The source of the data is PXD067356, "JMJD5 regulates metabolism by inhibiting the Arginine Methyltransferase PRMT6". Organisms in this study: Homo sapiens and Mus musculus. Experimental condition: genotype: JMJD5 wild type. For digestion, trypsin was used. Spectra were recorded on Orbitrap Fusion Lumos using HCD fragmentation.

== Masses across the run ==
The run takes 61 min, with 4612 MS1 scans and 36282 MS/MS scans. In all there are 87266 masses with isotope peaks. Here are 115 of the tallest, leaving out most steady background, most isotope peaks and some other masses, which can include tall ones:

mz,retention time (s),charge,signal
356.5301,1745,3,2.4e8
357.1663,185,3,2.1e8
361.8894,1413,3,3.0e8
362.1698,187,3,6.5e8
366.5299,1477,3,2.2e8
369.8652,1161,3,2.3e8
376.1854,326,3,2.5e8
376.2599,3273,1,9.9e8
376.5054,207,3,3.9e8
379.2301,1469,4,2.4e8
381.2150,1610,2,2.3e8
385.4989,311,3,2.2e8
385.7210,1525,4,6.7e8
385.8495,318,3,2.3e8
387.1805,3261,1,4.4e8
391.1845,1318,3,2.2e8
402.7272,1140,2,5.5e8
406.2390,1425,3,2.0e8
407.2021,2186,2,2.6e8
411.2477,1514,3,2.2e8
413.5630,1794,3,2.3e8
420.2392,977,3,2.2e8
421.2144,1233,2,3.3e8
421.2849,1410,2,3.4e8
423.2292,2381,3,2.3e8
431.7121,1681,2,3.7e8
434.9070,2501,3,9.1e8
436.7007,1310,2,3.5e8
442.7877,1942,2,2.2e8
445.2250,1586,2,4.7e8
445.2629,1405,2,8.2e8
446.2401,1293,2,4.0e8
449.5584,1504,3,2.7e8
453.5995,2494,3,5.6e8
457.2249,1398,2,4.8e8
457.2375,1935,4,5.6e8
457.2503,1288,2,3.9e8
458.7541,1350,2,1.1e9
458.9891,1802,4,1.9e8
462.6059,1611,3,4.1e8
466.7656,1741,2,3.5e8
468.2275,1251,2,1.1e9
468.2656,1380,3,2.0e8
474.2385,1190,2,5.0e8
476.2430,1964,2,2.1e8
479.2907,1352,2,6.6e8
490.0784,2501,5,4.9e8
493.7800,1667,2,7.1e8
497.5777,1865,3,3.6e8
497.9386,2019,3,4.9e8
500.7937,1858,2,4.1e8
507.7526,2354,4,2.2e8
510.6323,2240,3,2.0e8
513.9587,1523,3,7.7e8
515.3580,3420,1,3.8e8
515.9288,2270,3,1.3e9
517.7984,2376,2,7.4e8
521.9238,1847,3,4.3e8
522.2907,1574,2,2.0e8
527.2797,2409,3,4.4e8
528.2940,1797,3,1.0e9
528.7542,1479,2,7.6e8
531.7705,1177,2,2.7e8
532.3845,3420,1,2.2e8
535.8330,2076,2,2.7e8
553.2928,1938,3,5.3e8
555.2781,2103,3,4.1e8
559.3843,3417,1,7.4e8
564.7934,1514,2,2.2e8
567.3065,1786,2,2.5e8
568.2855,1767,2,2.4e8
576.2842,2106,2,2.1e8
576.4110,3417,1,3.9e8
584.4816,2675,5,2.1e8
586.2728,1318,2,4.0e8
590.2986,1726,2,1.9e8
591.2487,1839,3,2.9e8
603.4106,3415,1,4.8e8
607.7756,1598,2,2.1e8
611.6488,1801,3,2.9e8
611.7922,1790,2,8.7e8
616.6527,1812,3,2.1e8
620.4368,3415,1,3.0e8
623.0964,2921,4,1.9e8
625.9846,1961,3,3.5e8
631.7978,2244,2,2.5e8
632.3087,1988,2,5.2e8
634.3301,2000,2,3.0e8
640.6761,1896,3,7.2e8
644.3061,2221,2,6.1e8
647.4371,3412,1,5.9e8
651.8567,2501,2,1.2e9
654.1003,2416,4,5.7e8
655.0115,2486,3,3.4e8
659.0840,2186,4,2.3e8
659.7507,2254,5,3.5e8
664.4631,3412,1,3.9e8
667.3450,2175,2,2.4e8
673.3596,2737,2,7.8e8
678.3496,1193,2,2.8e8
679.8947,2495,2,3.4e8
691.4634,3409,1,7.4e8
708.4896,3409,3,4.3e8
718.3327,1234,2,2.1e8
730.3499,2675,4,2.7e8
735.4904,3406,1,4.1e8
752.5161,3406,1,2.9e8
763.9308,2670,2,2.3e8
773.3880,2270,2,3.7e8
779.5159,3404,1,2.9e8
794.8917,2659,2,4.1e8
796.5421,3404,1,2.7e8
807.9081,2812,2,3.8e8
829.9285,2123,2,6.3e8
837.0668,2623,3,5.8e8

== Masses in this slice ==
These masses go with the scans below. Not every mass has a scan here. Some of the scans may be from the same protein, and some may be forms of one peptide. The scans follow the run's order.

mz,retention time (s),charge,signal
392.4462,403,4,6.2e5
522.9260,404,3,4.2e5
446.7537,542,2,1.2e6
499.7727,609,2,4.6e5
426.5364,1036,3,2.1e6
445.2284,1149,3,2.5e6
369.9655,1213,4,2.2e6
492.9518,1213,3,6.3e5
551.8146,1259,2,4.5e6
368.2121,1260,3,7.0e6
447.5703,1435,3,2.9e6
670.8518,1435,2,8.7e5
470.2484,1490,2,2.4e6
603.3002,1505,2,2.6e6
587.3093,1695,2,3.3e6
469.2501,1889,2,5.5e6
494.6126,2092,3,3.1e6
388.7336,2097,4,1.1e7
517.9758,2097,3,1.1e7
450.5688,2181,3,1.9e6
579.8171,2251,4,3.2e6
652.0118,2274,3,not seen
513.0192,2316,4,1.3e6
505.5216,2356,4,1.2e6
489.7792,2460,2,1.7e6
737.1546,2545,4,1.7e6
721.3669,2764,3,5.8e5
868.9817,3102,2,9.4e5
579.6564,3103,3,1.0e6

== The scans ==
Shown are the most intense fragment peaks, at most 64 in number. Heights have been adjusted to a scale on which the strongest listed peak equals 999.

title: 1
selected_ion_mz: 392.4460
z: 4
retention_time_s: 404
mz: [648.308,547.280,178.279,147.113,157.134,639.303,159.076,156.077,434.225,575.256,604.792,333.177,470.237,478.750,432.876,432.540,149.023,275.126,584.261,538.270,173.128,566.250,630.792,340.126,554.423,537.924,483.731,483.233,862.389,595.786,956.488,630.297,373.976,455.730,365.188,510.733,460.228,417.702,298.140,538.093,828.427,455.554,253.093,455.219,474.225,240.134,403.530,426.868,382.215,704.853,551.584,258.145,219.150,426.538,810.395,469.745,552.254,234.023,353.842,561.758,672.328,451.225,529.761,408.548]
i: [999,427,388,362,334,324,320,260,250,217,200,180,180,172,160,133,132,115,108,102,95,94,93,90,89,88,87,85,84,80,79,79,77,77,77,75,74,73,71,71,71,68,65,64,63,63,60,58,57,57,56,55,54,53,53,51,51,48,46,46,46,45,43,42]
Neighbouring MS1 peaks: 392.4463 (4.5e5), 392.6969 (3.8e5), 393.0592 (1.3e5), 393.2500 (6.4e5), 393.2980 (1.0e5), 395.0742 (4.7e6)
Candidate: SALSDHQRTHTGEK - 0.99
Identified fragments: {"y(1)": 147.113, "b(2)": 159.076, "internal DH": 253.093, "y(2)-H2O": 258.145, "y(3)": 333.177, "internal SDH": 340.126, "y(9)³⁺": 365.188, "y(10)³⁺": 403.530, "y(11)³⁺": 432.540, "y(11)³⁺ iso1": 432.876, "y(4)": 434.225, "y(8)-H2O²⁺": 469.745, "y(12)³⁺": 470.237, "b(5)": 474.225, "y(8)²⁺": 478.750, "y(9)-H2O²⁺": 538.270, "y(9)²⁺": 547.280, "y(10)-H2O²⁺": 595.786, "y(10)²⁺": 604.792, "y(11)-H2O²⁺": 639.303, "y(11)²⁺": 648.308, "y(6)": 672.328, "y(12)²⁺": 704.853, "y(7)": 828.427, "y(8)": 956.488}

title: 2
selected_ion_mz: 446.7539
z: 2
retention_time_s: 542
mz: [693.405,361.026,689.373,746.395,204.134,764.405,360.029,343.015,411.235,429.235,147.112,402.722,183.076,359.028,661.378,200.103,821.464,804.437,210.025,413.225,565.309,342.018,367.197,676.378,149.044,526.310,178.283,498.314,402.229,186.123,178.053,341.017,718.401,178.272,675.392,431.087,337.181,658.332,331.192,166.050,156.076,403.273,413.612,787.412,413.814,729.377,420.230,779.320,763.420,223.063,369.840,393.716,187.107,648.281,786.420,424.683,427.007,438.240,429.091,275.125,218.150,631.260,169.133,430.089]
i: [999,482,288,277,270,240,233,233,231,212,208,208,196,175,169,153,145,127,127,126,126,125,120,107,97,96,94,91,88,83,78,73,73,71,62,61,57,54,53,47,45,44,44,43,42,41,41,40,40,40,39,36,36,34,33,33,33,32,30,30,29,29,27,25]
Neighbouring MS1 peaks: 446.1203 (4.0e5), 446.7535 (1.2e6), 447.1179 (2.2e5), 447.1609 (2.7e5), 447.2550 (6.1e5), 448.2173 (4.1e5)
Candidate: AQGRIYGK - 0.99
Identified fragments: {"y(1)": 147.112, "b(2)-NH3": 183.076, "y(2)-H2O": 186.123, "y(2)-NH3": 187.107, "b(2)": 200.103, "y(2)": 204.134, "y(3)": 367.197, "y(7)-NH3²⁺": 402.722, "y(7)²⁺": 411.235, "b(4)": 413.225, "prec-NH3²⁺": 438.240, "a(5)": 498.314, "b(5)": 526.310, "a(6)": 661.378, "y(6)-NH3": 676.378, "b(6)": 689.373, "y(6)": 693.405, "a(7)": 718.401, "b(7)": 746.395, "y(7)-NH3": 804.437, "y(7)": 821.464}

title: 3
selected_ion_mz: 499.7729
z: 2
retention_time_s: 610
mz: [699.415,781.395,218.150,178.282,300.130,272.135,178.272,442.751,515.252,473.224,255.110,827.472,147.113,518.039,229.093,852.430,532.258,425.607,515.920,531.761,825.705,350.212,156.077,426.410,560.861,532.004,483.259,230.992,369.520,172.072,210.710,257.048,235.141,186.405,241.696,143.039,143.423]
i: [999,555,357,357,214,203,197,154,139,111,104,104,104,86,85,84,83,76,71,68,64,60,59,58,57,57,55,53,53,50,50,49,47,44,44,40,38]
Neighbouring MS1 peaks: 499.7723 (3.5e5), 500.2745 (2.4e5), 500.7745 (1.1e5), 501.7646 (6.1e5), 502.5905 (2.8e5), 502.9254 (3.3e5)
Candidate: GGGGAPLRDAK - 0.99
Identified fragments: {"y(1)": 147.113, "b(3)": 172.072, "y(2)": 218.150, "b(4)": 229.093, "a(5)": 272.135, "b(5)": 300.130, "y(6)²⁺": 350.212, "y(9)²⁺": 442.751, "y(6)": 699.415, "b(9)": 781.395, "y(8)": 827.472, "b(10)": 852.430}

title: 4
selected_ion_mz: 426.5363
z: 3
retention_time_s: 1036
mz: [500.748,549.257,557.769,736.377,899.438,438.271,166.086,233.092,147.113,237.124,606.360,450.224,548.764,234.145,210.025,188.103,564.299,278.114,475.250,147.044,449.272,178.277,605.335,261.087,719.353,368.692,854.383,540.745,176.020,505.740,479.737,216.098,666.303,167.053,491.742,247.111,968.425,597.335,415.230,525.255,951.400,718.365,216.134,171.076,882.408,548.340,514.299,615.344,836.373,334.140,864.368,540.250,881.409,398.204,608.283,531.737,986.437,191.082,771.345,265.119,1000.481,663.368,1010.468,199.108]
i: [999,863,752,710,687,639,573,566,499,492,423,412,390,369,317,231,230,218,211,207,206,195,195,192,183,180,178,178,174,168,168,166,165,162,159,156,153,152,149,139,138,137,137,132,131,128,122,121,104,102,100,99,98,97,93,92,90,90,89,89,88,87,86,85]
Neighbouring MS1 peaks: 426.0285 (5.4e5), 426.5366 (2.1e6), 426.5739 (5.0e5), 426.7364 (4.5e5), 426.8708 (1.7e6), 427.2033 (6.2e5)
Candidate: YNTYMRNTSK - 0.99
Identified fragments: {"y(1)": 147.113, "internal NT-CO": 188.103, "internal NT": 216.098, "y(2)-H2O": 216.134, "y(2)": 234.145, "internal TY-CO": 237.124, "b(2)-NH3": 261.087, "internal TY": 265.119, "b(2)": 278.114, "y(6)²⁺": 368.692, "y(7)²⁺": 450.224, "y(8)-H2O²⁺": 491.742, "y(8)²⁺": 500.748, "y(9)-H2O²⁺": 548.764, "y(9)-NH3²⁺": 549.257, "y(9)²⁺": 557.769, "y(5)": 605.335, "y(6)-H2O": 718.365, "y(6)-NH3": 719.353, "y(6)": 736.377, "y(7)-NH3": 882.408, "y(7)": 899.438, "y(8)": 1000.481}

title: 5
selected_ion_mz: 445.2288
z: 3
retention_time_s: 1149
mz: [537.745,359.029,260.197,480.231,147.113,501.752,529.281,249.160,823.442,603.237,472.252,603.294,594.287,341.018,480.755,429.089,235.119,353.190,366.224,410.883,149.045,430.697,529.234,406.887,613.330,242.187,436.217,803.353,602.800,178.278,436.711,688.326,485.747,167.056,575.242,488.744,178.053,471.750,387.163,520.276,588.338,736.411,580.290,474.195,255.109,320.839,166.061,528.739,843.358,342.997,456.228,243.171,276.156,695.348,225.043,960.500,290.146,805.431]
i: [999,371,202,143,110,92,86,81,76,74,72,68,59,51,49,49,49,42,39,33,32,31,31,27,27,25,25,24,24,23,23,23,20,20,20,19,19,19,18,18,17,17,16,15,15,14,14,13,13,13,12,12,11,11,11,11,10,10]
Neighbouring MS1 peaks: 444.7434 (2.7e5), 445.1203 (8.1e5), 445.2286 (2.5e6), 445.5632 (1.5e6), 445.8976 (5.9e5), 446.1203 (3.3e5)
Candidate: DRDSETRVDLK - 0.99
Identified fragments: {"y(1)": 147.113, "y(2)-H2O": 242.187, "y(2)-NH3": 243.171, "b(2)-NH3": 255.109, "y(2)": 260.197, "y(6)²⁺": 366.224, "b(3)": 387.163, "y(10)³⁺": 406.887, "b(7)²⁺": 430.697, "internal TRVD": 472.252, "b(4)": 474.195, "b(8)²⁺": 480.231, "b(9)-H2O²⁺": 528.739, "b(9)-NH3²⁺": 529.234, "b(9)²⁺": 537.745, "a(5)": 575.242, "b(10)²⁺": 594.287, "b(5)": 603.237, "b(7)-NH3": 843.358}

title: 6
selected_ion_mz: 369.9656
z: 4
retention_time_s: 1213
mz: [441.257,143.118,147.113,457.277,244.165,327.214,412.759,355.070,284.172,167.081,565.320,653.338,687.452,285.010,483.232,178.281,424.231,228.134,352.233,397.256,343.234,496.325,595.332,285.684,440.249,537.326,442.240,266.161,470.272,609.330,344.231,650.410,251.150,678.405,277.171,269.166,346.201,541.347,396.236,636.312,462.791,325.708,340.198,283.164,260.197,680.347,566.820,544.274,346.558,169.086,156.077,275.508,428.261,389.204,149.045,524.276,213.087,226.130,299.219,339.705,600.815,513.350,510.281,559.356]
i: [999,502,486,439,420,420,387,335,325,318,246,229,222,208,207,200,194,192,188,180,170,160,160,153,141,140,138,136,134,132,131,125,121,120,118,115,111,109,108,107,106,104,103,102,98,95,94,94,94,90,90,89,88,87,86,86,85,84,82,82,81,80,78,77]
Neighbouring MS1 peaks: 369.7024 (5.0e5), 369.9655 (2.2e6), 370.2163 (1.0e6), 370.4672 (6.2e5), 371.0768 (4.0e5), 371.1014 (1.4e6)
Candidate: GIRNPDHSRALIK - 0.99
Identified fragments: {"a(2)": 143.118, "y(1)": 147.113, "internal PD": 213.087, "y(2)": 260.197, "y(7)³⁺": 275.508, "a(3)": 299.219, "b(3)": 327.214, "y(6)²⁺": 344.231, "y(9)³⁺": 346.201, "y(7)²⁺": 412.759, "b(4)-NH3": 424.231, "internal SRAL": 428.261, "b(4)": 441.257, "y(8)²⁺": 470.272, "internal RNPD": 483.232, "y(9)-NH3²⁺": 510.281, "b(10)-NH3²⁺": 544.274, "y(10)-H2O²⁺": 566.820, "b(11)-NH3²⁺": 600.815, "b(11)²⁺": 609.330, "b(6)-NH3": 636.312, "b(6)": 653.338, "y(6)": 687.452}

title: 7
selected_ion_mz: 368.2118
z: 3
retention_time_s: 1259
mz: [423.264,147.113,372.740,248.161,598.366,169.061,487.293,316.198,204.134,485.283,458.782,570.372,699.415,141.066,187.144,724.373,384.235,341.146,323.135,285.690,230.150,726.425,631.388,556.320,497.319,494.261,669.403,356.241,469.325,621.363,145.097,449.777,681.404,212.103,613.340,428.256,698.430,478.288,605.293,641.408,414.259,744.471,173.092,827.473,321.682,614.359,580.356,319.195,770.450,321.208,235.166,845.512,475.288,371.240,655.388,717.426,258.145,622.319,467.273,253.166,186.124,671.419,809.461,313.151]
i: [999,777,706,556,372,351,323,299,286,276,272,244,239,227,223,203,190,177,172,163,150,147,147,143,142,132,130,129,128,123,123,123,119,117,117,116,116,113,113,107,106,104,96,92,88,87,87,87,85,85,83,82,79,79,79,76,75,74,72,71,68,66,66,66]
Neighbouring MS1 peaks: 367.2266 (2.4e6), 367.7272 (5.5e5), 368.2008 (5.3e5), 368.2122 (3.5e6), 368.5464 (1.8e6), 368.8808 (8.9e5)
Candidate: EGATIRNITK - 0.99
Identified fragments: {"internal AT-CO": 145.097, "y(1)": 147.113, "b(2)-H2O": 169.061, "internal AT": 173.092, "y(2)-H2O": 230.150, "y(2)": 248.161, "y(5)²⁺": 316.198, "b(4)-H2O": 341.146, "internal TIR": 371.240, "y(6)²⁺": 372.740, "internal IRN": 384.235, "y(7)-H2O²⁺": 414.259, "y(7)²⁺": 423.264, "y(8)-H2O²⁺": 449.777, "y(8)²⁺": 458.782, "y(4)": 475.288, "y(9)-H2O²⁺": 478.288, "internal TIRN": 485.283, "y(9)²⁺": 487.293, "internal IRNI": 497.319, "y(5)-NH3": 614.359, "y(5)": 631.388, "b(7)-H2O": 724.373, "y(6)": 744.471}

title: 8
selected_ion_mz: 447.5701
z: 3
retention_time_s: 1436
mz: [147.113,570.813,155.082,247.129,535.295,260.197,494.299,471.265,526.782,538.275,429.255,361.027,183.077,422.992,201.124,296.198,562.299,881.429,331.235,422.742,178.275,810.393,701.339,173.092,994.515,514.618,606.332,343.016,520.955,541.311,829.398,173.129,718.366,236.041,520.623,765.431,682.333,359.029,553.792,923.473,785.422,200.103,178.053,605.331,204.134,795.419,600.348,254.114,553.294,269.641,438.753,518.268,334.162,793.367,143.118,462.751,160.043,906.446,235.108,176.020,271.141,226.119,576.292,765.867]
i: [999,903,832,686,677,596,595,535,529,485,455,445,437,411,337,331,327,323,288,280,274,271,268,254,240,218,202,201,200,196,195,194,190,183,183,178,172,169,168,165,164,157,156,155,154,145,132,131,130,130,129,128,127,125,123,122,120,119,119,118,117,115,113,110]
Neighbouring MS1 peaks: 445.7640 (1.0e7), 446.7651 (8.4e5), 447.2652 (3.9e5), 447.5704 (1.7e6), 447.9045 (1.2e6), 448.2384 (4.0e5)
Candidate: EAAQRYQYALK - 0.99
Identified fragments: {"y(1)": 147.113, "a(2)": 173.092, "b(2)-H2O": 183.077, "internal AQ": 200.103, "internal YA": 235.108, "b(3)-H2O": 254.114, "y(2)": 260.197, "b(5)-H2O²⁺": 269.641, "internal AAQ": 271.141, "y(3)": 331.235, "y(7)-NH3²⁺": 462.751, "y(7)²⁺": 471.265, "y(4)": 494.299, "y(8)-NH3²⁺": 526.782, "y(8)²⁺": 535.295, "b(5)-H2O": 538.275, "y(9)-NH3²⁺": 562.299, "y(9)²⁺": 570.813, "internal QRYQ": 576.292, "y(5)-NH3": 605.331, "y(10)²⁺": 606.332, "b(6)-H2O": 701.339, "y(6)": 785.422, "b(7)-H2O": 829.398}

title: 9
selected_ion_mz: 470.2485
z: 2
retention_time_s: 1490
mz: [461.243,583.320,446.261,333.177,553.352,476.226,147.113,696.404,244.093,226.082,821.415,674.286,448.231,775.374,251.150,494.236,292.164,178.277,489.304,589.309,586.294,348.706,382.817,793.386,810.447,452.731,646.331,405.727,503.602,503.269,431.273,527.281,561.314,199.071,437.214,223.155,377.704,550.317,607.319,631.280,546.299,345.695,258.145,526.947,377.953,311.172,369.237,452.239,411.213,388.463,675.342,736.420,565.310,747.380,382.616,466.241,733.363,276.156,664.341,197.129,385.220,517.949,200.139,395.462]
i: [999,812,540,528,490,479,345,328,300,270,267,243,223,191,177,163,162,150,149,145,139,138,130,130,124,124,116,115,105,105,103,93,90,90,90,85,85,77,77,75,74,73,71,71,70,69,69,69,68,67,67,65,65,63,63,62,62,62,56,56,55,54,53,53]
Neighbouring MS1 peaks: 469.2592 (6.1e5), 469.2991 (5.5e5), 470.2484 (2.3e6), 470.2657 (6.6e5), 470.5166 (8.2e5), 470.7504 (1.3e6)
Candidate: NEIHALDK - 0.50; alternatively ENIHALDK - 0.25
The order of two neighbouring residues is in doubt.
Identified fragments (top candidate): {"y(1)": 147.113, "internal IH-CO": 223.155, "b(2)-H2O": 226.082, "b(2)": 244.093, "internal IH": 251.150, "y(5)²⁺": 292.164, "y(6)²⁺": 348.706, "internal HALD": 437.214, "y(4)": 446.261, "prec-H2O²⁺": 461.243, "a(4)": 466.241, "b(4)-H2O": 476.226, "b(4)": 494.236, "y(5)-H2O": 565.310, "y(5)": 583.320, "y(6)": 696.404, "b(7)-H2O": 775.374, "b(7)": 793.386}

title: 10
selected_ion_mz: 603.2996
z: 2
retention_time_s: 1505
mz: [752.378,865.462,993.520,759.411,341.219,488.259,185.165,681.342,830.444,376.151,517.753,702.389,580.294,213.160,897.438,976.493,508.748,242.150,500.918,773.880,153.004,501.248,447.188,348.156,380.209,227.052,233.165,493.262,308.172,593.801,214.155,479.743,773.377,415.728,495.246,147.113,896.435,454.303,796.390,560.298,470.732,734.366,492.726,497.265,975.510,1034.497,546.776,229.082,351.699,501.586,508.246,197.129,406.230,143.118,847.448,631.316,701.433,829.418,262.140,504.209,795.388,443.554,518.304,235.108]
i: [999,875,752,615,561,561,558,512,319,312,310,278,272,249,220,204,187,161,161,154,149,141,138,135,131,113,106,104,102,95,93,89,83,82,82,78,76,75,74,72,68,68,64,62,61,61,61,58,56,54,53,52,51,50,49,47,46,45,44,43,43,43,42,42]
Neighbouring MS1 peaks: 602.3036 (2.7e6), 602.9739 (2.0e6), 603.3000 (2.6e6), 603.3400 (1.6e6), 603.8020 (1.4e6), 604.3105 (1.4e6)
Candidate: [Acetyl]-ADFAGPSSAGRK - 0.99
Identified fragments: {"y(1)": 147.113, "b(2)": 229.082, "a(3)": 348.156, "y(7)²⁺": 351.699, "b(3)": 376.151, "y(8)²⁺": 380.209, "y(9)²⁺": 415.728, "b(4)": 447.188, "b(5)": 504.209, "y(5)": 518.304, "y(11)²⁺": 546.776, "y(7)": 702.389, "y(8)": 759.411, "y(9)": 830.444}
Likely interfering peptide: VIQIATSSSTAK/2 at m/z 603.34, with b(2) 213.160, b(3) 341.219, y(4) 406.230, b(4) 454.303, y(5) 493.262, y(6) 580.294, y(7) 681.342, y(8) 752.378, y(9) 865.462, y(10) 993.520

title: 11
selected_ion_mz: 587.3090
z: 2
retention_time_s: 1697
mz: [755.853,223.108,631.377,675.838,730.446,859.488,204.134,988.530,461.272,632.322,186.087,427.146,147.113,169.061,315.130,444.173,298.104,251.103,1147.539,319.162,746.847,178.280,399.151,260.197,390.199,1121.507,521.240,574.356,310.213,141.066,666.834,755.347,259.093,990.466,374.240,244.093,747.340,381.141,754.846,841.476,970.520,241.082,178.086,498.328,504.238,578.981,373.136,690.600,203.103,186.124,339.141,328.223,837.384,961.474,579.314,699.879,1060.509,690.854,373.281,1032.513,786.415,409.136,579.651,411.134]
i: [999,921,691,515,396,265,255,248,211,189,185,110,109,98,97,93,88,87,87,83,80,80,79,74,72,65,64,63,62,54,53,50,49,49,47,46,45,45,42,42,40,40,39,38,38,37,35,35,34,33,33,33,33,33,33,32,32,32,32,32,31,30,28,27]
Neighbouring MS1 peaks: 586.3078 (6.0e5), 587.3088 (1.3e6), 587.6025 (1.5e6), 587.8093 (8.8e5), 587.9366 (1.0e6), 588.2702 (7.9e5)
Candidate: ANEEVGISNLK - 0.99
Identified fragments: {"y(1)": 147.113, "b(2)-NH3": 169.061, "b(2)": 186.087, "y(2)": 260.197, "b(3)-NH3": 298.104, "b(3)": 315.130, "internal NEE": 373.136, "y(3)": 374.240, "b(4)-NH3": 427.146, "b(4)": 444.173, "y(4)": 461.272, "y(5)": 574.356, "y(6)": 631.377, "y(7)": 730.446, "y(8)-H2O": 841.476, "y(8)": 859.488, "y(9)-H2O": 970.520, "y(9)": 988.530}
Likely interfering peptide: SYC[Carbamidomethyl]SGTERVSLMADGK/3 at m/z 587.60, with y(2) 204.134, b(2) 251.103, y(3) 319.162, y(4) 390.199, b(3) 411.134, y(5) 521.240

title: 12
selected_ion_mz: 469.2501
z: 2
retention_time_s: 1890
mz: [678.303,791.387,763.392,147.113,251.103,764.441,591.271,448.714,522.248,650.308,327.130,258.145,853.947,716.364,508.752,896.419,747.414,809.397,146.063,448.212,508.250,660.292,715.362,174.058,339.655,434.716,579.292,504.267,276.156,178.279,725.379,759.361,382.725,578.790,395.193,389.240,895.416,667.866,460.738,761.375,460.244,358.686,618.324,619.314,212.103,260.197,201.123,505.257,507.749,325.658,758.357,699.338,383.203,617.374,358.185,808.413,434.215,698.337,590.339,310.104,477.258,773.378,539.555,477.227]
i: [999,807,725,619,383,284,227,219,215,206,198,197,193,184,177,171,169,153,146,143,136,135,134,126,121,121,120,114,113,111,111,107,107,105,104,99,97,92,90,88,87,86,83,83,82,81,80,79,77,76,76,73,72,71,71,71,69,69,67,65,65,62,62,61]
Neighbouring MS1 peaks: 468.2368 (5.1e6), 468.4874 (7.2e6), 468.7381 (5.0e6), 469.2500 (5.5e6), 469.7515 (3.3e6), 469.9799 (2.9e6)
Candidate: [Acetyl]-MFRNSLK - 0.99
Identified fragments: {"a(1)": 146.063, "y(1)": 147.113, "b(1)": 174.058, "internal SL": 201.123, "y(2)": 260.197, "b(5)²⁺": 339.655, "internal RNS": 358.185, "y(6)²⁺": 382.725, "prec-H2O²⁺": 460.244, "prec-NH3²⁺": 460.738, "b(3)": 477.227, "b(4)": 591.271, "y(5)": 617.374, "a(5)": 650.308, "b(5)-H2O": 660.292, "b(5)": 678.303, "y(6)-NH3": 747.414, "a(6)": 763.392, "y(6)": 764.441, "b(6)-H2O": 773.378, "b(6)": 791.387}
Likely interfering peptide: DYSHVRHFLPNDLEK/4 at m/z 468.24, with y(2) 276.156, y(3) 389.240, y(4) 504.267, y(6) 715.362, b(6) 758.357, b(7) 895.416

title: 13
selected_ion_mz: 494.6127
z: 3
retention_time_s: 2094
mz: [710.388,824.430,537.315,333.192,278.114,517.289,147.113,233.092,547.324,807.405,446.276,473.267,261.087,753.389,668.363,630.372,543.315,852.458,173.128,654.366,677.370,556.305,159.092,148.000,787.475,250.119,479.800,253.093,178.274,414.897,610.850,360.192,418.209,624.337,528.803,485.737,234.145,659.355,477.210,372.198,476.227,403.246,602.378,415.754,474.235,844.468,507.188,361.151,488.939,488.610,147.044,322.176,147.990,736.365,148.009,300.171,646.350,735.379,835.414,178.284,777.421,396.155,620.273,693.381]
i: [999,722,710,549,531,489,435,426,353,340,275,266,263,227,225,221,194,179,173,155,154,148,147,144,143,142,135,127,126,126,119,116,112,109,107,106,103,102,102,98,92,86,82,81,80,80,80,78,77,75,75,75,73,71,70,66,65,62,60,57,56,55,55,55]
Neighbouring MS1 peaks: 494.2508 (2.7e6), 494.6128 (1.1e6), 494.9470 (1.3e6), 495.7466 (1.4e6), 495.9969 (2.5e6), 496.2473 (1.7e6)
Candidate: RVFNIVDRFTSK - 0.99
Identified fragments: {"y(1)": 147.113, "y(2)": 234.145, "b(3)": 403.246, "prec-H2O³⁺": 488.610, "prec-NH3³⁺": 488.939, "b(4)": 517.289, "a(5)": 602.378, "b(5)": 630.372, "b(11)-H2O²⁺": 659.355, "b(11)²⁺": 668.363, "y(6)-H2O": 735.379, "y(6)-NH3": 736.365, "y(6)": 753.389, "b(7)": 844.468, "y(7)": 852.458}
Likely interfering peptide: YNYTLWK/2 at m/z 494.25, with b(2) 278.114, y(2) 333.192, y(3) 446.276, y(4) 547.324, y(5) 710.388, y(6) 824.430

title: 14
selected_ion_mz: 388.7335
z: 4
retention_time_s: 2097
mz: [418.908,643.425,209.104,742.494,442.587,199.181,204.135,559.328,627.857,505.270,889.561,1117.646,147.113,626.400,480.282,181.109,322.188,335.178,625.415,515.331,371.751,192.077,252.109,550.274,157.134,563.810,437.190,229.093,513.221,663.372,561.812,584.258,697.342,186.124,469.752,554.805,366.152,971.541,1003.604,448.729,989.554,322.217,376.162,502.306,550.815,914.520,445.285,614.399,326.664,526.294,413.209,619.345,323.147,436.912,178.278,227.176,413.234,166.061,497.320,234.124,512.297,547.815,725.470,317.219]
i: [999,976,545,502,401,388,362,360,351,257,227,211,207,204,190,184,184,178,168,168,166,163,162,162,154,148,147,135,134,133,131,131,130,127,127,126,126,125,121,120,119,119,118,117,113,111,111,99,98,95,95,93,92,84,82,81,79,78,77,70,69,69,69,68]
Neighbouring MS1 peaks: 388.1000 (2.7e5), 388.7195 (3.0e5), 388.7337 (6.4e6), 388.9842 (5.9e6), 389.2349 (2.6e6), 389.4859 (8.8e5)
Candidate: ILAHNNFVGRLIGK - 0.99
Identified fragments: {"y(1)": 147.113, "internal AH-CO": 181.109, "y(2)-H2O": 186.124, "a(2)": 199.181, "y(2)": 204.135, "internal AH": 209.104, "b(2)": 227.176, "internal NN": 229.093, "internal HN": 252.109, "y(3)": 317.219, "internal LAH": 322.188, "y(6)²⁺": 322.217, "internal AHN": 323.147, "internal HNN": 366.152, "y(7)²⁺": 371.751, "internal NNF": 376.162, "y(11)³⁺": 418.908, "internal AHNN": 437.190, "y(12)³⁺": 442.587, "y(8)²⁺": 445.285, "y(13)³⁺": 480.282, "y(9)²⁺": 502.306, "internal HNNF": 513.221, "y(10)-NH3²⁺": 550.815, "y(10)²⁺": 559.328, "b(10)²⁺": 561.812, "y(11)-NH3²⁺": 619.345, "y(6)-NH3": 626.400, "y(11)²⁺": 627.857, "y(6)": 643.425, "y(12)²⁺": 663.372, "y(7)-NH3": 725.470, "y(7)": 742.494, "y(8)": 889.561, "y(9)": 1003.604, "y(10)": 1117.646}

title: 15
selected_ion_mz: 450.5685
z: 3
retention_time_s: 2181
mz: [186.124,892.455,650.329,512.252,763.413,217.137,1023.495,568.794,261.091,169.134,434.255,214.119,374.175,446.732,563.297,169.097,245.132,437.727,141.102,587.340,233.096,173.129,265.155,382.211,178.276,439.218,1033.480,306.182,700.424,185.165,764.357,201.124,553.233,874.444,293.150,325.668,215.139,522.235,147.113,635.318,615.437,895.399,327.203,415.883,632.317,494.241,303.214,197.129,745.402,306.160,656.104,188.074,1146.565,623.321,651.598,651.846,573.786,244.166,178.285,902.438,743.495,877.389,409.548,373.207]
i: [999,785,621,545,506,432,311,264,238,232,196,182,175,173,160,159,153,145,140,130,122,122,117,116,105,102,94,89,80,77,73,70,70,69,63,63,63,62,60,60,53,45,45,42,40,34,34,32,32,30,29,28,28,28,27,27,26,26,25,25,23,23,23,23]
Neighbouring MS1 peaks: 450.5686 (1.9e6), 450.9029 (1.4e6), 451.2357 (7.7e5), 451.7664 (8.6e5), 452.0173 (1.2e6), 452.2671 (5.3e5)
Candidate: NVIMELSEMRK - 0.99
Identified fragments: {"y(1)": 147.113, "internal LS-CO": 173.129, "a(2)": 186.124, "internal LS": 201.124, "b(2)": 214.119, "internal IM-CO": 217.137, "internal ME-CO": 233.096, "internal IM": 245.132, "internal ME": 261.091, "y(2)": 303.214, "y(5)²⁺": 325.668, "b(3)": 327.203, "y(6)-H2O²⁺": 373.207, "internal IME": 374.175, "y(6)²⁺": 382.211, "y(3)": 434.255, "y(7)-H2O²⁺": 437.727, "y(7)²⁺": 446.732, "y(8)²⁺": 512.252, "y(4)": 563.297, "y(9)²⁺": 568.794, "y(5)-H2O": 632.317, "y(5)": 650.329, "y(6)-H2O": 745.402, "y(6)": 763.413, "y(7)-H2O": 874.444, "y(7)": 892.455, "y(8)": 1023.495}

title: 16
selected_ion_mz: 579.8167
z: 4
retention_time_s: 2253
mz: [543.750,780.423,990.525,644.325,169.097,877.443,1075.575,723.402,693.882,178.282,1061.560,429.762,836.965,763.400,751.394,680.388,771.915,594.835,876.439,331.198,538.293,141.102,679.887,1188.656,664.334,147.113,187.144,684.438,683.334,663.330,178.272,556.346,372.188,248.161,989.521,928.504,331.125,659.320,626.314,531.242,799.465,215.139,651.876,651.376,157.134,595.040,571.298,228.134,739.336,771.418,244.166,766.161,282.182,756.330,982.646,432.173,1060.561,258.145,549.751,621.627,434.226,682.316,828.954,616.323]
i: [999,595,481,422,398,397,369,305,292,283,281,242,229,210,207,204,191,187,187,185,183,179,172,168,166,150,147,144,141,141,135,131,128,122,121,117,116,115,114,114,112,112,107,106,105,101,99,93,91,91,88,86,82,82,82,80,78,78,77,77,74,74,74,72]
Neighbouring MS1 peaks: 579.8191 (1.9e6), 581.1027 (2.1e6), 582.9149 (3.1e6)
Candidate: ITSDQVINSGLIFEDKPKPSK - 0.99
Identified fragments: {"y(1)": 147.113, "a(2)": 187.144, "b(2)": 215.139, "internal SGL": 258.145, "internal SDQ": 331.125, "y(3)": 331.198, "internal INSG": 372.188, "internal TSDQ": 432.173, "y(9)²⁺": 538.293, "y(5)": 556.346, "y(10)²⁺": 594.835, "b(6)-H2O": 626.314, "b(6)": 644.325, "y(11)²⁺": 651.376, "y(11)²⁺ iso1": 651.876, "y(12)²⁺": 679.887, "y(12)²⁺ iso1": 680.388, "y(6)": 684.438, "y(13)²⁺": 723.402, "y(14)-H2O²⁺": 771.418, "y(14)-NH3²⁺": 771.915, "y(14)²⁺": 780.423, "y(7)": 799.465, "y(15)²⁺": 836.965, "y(8)": 928.504, "y(9)": 1075.575, "y(10)": 1188.656}

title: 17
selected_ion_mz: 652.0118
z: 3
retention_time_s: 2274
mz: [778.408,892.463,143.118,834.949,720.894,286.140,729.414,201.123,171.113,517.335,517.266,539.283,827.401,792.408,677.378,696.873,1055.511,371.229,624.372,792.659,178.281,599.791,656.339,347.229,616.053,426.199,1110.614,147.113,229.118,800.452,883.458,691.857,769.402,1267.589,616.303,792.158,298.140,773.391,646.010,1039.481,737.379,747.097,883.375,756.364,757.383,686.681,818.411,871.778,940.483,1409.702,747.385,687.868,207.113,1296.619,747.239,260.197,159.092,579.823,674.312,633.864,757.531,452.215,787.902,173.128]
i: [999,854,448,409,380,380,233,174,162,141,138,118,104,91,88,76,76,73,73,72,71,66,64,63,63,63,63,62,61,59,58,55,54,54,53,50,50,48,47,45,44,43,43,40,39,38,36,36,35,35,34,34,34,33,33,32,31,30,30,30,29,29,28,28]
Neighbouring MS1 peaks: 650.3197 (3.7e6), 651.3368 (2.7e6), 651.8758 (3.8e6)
Candidate: GLDIDSSRPNVAPDGLSLK - 0.99
Identified fragments: {"a(2)": 143.118, "y(1)": 147.113, "b(2)": 171.113, "internal LS-CO": 173.128, "internal LS": 201.123, "internal LD": 229.118, "y(2)": 260.197, "b(3)": 286.140, "y(3)": 347.229, "internal GLSL": 371.229, "y(5)": 517.335, "y(12)²⁺": 633.864, "prec-H2O³⁺": 646.010, "y(13)²⁺": 677.378, "y(14)²⁺": 720.894, "y(7)": 729.414, "y(15)-H2O²⁺": 769.402, "y(15)²⁺": 778.408, "y(8)": 800.452, "y(16)²⁺": 834.949, "y(17)-H2O²⁺": 883.458, "y(17)²⁺": 892.463, "y(18)-NH3²⁺": 940.483, "b(10)": 1055.511, "y(11)": 1110.614}

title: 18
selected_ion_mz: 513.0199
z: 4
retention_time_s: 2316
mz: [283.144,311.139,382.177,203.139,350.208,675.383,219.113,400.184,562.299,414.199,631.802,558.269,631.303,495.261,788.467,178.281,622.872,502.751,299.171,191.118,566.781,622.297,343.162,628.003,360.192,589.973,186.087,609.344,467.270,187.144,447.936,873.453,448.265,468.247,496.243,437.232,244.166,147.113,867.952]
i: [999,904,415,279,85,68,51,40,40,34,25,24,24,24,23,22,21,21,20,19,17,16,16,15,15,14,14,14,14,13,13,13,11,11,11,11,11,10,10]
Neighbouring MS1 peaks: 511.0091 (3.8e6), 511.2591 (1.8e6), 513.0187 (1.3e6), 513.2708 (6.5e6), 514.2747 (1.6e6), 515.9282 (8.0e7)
Candidate: YRLELLEQMAEQQRNK - 0.90
Identified fragments: {"y(1)": 147.113, "y(7)²⁺": 437.232, "y(8)²⁺": 502.751, "y(9)-NH3²⁺": 558.269, "b(4)": 562.299, "y(9)²⁺": 566.781, "y(10)-H2O²⁺": 622.297, "y(10)²⁺": 631.303, "y(10)²⁺ iso1": 631.802, "b(5)": 675.383, "b(6)": 788.467, "y(7)": 873.453}

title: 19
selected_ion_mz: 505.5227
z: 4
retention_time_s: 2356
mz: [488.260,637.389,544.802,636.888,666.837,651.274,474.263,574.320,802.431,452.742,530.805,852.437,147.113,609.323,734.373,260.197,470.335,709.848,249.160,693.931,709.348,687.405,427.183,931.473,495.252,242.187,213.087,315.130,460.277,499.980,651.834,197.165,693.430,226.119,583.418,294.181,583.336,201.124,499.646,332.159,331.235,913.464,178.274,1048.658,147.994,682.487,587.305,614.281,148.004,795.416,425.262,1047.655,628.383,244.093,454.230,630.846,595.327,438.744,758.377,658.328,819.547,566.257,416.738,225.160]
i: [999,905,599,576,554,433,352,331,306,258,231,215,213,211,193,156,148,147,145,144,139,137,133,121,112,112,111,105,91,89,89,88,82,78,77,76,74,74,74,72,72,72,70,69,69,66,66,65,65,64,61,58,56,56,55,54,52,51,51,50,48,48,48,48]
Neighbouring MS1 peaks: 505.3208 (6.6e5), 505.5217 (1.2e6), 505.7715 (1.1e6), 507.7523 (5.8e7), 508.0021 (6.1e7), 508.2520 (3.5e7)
Candidate: RSSRQFAAALEDLNEAIK - 0.99
Identified fragments: {"y(1)": 147.113, "internal NE": 244.093, "y(2)": 260.197, "internal NEA": 315.130, "y(3)": 331.235, "b(8)²⁺": 452.742, "y(4)": 460.277, "b(9)²⁺": 488.260, "b(10)²⁺": 544.802, "y(5)": 574.320, "b(11)²⁺": 609.323, "b(12)-NH3²⁺": 658.328, "b(12)²⁺": 666.837, "y(6)": 687.405, "y(7)": 802.431, "y(8)-H2O": 913.464, "y(8)": 931.473}
Likely interfering peptide: KLPQVEHVLPLLK/3 at m/z 505.32, with b(2) 242.187, y(4) 470.335, y(5) 583.418, y(6) 682.487, y(7) 819.547, y(9) 1047.655

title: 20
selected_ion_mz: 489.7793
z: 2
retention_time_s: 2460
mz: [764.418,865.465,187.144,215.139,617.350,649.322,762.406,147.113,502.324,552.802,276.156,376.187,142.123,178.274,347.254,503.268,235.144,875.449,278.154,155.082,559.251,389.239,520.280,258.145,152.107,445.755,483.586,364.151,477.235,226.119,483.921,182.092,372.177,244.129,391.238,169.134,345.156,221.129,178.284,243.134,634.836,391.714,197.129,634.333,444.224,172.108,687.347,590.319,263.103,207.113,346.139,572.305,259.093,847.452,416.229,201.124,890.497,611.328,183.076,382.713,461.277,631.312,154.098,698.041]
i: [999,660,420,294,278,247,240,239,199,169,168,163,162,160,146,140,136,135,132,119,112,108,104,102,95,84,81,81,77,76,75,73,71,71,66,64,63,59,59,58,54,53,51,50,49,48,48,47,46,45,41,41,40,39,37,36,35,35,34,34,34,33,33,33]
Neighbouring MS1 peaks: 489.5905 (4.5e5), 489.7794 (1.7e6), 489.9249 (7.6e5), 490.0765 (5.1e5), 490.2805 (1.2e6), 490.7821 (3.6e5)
Candidate: LTFDLIEK - 0.99
Identified fragments: {"y(1)": 147.113, "a(2)": 187.144, "b(2)-H2O": 197.129, "b(2)": 215.139, "internal IE": 243.134, "y(2)-H2O": 258.145, "internal FD": 263.103, "y(2)": 276.156, "internal TFD-H2O": 346.139, "internal TFD": 364.151, "internal FDL": 376.187, "y(6)²⁺": 382.713, "y(3)": 389.239, "b(4)": 477.235, "y(4)": 502.324, "b(5)-H2O": 572.305, "b(5)": 590.319, "y(5)": 617.350, "y(6)": 764.418, "y(7)-H2O": 847.452, "y(7)": 865.465}

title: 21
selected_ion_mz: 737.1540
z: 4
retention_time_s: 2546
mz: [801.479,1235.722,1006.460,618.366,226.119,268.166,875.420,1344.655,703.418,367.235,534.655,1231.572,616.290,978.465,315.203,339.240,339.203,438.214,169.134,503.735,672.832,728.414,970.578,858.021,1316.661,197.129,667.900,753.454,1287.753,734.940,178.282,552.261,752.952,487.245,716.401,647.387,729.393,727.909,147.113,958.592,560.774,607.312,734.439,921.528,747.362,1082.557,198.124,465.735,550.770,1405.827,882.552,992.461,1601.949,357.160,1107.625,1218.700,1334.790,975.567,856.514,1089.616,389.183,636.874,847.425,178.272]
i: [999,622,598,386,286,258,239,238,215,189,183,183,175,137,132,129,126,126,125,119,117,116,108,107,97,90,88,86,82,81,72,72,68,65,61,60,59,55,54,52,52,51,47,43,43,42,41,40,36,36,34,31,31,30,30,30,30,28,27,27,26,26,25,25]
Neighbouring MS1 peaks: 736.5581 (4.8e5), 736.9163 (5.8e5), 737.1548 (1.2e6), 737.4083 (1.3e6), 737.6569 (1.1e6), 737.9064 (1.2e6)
Candidate: MAQRPYQMPQLPVAVPQQGLRLQPAK - 0.99
Identified fragments: {"y(1)": 147.113, "internal PV-CO": 169.134, "internal PV": 197.129, "internal PQ-CO": 198.124, "internal PQ": 226.119, "internal PVA": 268.166, "y(3)": 315.203, "internal PQL": 339.203, "internal QMP": 357.160, "internal PVAV": 367.235, "internal PYQ": 389.183, "b(7)²⁺": 438.214, "b(4)": 487.245, "b(8)²⁺": 503.735, "y(15)³⁺": 534.655, "b(9)²⁺": 552.261, "b(10)²⁺": 616.290, "y(11)²⁺": 618.366, "y(18)³⁺": 647.387, "y(12)²⁺": 667.900, "b(11)²⁺": 672.832, "y(13)²⁺": 703.418, "b(6)": 747.362, "y(14)²⁺": 752.952, "y(14)²⁺ iso1": 753.454, "y(15)²⁺": 801.479, "b(15)-NH3²⁺": 847.425, "y(16)²⁺": 858.021, "b(7)": 875.420, "y(8)": 882.552, "y(18)²⁺": 970.578, "a(8)": 978.465, "b(8)": 1006.460, "y(11)-NH3": 1218.700, "b(10)": 1231.572, "y(11)": 1235.722, "a(11)": 1316.661, "y(12)": 1334.790, "b(11)": 1344.655, "y(13)": 1405.827, "y(15)": 1601.949}

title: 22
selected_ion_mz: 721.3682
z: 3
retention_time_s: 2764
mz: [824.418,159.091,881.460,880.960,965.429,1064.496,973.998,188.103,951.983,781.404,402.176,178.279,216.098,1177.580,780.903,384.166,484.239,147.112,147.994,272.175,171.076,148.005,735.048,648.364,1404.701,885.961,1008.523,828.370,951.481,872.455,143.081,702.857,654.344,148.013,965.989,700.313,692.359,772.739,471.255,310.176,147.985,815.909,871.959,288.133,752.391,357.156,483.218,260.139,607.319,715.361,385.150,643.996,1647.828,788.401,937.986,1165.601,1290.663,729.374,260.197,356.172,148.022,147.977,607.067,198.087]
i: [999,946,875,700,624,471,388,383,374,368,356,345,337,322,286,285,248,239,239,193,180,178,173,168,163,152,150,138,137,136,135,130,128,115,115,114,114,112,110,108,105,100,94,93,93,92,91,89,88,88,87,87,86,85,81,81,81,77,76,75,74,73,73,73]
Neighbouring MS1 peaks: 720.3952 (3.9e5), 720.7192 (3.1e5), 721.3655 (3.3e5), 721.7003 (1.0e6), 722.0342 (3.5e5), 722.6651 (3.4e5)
Candidate: NTWLSGVNLLVHQTDSSYK - 0.99
Identified fragments: {"y(1)": 147.112, "imm(W)": 159.091, "a(2)": 188.103, "b(2)-H2O": 198.087, "b(2)": 216.098, "internal TW-CO": 260.139, "internal TW": 288.133, "y(2)": 310.176, "b(3)-H2O": 384.166, "b(3)-NH3": 385.150, "b(3)": 402.176, "y(8)²⁺": 483.218, "y(4)": 484.239, "y(6)": 700.313, "y(12)²⁺": 702.857, "prec-H2O³⁺": 715.361, "y(13)²⁺": 752.391, "y(14)²⁺": 780.903, "y(14)²⁺ iso1": 781.404, "y(15)-NH3²⁺": 815.909, "y(15)²⁺": 824.418, "y(7)": 828.370, "y(16)-H2O²⁺": 871.959, "y(16)-NH3²⁺": 872.455, "y(16)²⁺": 880.960, "y(16)²⁺ iso1": 881.460, "y(8)": 965.429, "y(17)²⁺": 973.998, "y(9)": 1064.496, "y(10)": 1177.580, "y(11)": 1290.663, "y(12)": 1404.701, "y(15)": 1647.828}

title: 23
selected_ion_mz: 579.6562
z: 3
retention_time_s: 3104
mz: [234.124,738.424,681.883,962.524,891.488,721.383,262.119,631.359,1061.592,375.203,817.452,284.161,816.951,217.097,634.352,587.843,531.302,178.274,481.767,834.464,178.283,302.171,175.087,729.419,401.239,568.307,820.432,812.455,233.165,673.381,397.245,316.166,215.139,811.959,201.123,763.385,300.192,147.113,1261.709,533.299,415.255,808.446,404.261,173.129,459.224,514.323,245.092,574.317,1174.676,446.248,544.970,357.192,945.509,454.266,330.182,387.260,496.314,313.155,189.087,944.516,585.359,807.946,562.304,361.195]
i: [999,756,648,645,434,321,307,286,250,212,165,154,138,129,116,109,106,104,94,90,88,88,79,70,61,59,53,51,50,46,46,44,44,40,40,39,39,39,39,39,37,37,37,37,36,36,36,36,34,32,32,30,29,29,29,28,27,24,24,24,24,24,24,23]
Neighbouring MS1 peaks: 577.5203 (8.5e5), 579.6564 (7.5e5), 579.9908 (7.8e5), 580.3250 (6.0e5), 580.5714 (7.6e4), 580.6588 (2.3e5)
Candidate: NFLTSLVAGLSTERTK - 0.99
Identified fragments: {"y(1)": 147.113, "internal SL-CO": 173.129, "internal TS": 189.087, "internal SL": 201.123, "internal LT": 215.139, "a(2)": 234.124, "b(2)-NH3": 245.092, "b(2)": 262.119, "internal LTS-H2O": 284.161, "internal SLV": 300.192, "internal LTS": 302.171, "b(3)-H2O": 357.192, "y(6)²⁺": 361.195, "b(3)": 375.203, "internal TSLV": 401.239, "y(3)": 404.261, "internal LTSL": 415.255, "y(8)²⁺": 446.248, "b(4)-NH3": 459.224, "y(9)²⁺": 481.767, "y(10)²⁺": 531.302, "y(4)": 533.299, "y(11)²⁺": 587.843, "y(12)²⁺": 631.359, "y(5)": 634.352, "y(13)²⁺": 681.883, "y(6)": 721.383, "y(14)-H2O²⁺": 729.419, "y(14)²⁺": 738.424, "y(15)²⁺": 811.959, "y(15)²⁺ iso1": 812.455, "y(7)": 834.464, "y(8)": 891.488, "y(9)-H2O": 944.516, "y(9)": 962.524, "y(10)": 1061.592, "y(11)": 1174.676, "y(12)": 1261.709}

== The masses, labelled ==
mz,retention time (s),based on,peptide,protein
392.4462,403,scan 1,SALSDHQRTHTGEK,RBAK
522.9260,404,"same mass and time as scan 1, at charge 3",SALSDHQRTHTGEK,RBAK
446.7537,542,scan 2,AQGRIYGK,IGF2BP1 (or a close relative)
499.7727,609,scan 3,GGGGAPLRDAK,CSPP1
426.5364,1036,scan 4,YNTYMRNTSK,EIF3H
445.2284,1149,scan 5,DRDSETRVDLK,CSPP1
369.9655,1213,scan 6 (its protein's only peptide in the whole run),GIRNPDHSRALIK,PIAS1 (or a close relative) (rests on one peptide)
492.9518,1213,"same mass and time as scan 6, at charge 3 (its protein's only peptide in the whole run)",GIRNPDHSRALIK,PIAS1 (or a close relative) (rests on one peptide)
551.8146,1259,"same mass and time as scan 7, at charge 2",EGATIRNITK,IGF2BP1 (or a close relative)
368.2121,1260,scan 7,EGATIRNITK,IGF2BP1 (or a close relative)
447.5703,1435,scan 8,EAAQRYQYALK,TANC2
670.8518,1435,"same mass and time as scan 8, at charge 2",EAAQRYQYALK,TANC2
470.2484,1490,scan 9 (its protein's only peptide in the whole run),NEIHALDK (uncertain),"PXDNL, if the peptide is right (rests on one peptide)"
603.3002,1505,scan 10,[Acetyl]-ADFAGPSSAGRK,RPAP2
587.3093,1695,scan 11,ANEEVGISNLK,CSPP1
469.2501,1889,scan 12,[Acetyl]-MFRNSLK,TANC2
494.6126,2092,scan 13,RVFNIVDRFTSK,LTN1
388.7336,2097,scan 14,ILAHNNFVGRLIGK,IGF2BP1 (or a close relative)
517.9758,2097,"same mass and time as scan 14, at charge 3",ILAHNNFVGRLIGK,IGF2BP1 (or a close relative)
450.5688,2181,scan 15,NVIMELSEMRK,CSPP1
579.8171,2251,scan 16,ITSDQVINSGLIFEDKPKPSK,CSPP1
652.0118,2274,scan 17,GLDIDSSRPNVAPDGLSLK,CSPP1
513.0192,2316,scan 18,YRLELLEQMAEQQRNK,CSPP1
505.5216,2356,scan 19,RSSRQFAAALEDLNEAIK,TANC2
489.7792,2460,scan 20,LTFDLIEK,TANC2
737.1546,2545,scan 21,MAQRPYQMPQLPVAVPQQGLRLQPAK,TANC2
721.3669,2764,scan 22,NTWLSGVNLLVHQTDSSYK,LTN1
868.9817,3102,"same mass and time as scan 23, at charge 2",NFLTSLVAGLSTERTK,LTN1
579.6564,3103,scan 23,NFLTSLVAGLSTERTK,LTN1

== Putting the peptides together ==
- Scans 2, 7 and 14: 3 peptides of Insulin-like growth factor 2 mRNA-binding protein 1 (IGF2BP1, Q9NZI8). These scans cover residues 214-223, 281-294 and 466-473 of its 577 residues. Each could also come from a close relative.
- Scans 3, 5, 11, 15, 16, 17 and 18: 7 peptides of Centrosome and spindle pole-associated protein 1 (CSPP1, Q1MSJ5). These scans cover residues 279-289, 423-438, 606-626, 674-684, 938-948, 1018-1028 and 1137-1155 of its 1256 residues.
- Scans 8, 12, 19, 20 and 21: 5 peptides of Protein TANC2 (TANC2, Q9HCD6). These scans cover residues 1-7, 659-666, 1262-1272, 1336-1353 and 1584-1609 of its 1990 residues.
- Scans 13, 22 and 23: 3 peptides of E3 ubiquitin-protein ligase listerin (LTN1, O94822). These scans cover residues 384-399, 873-891 and 1589-1600 of its 1766 residues.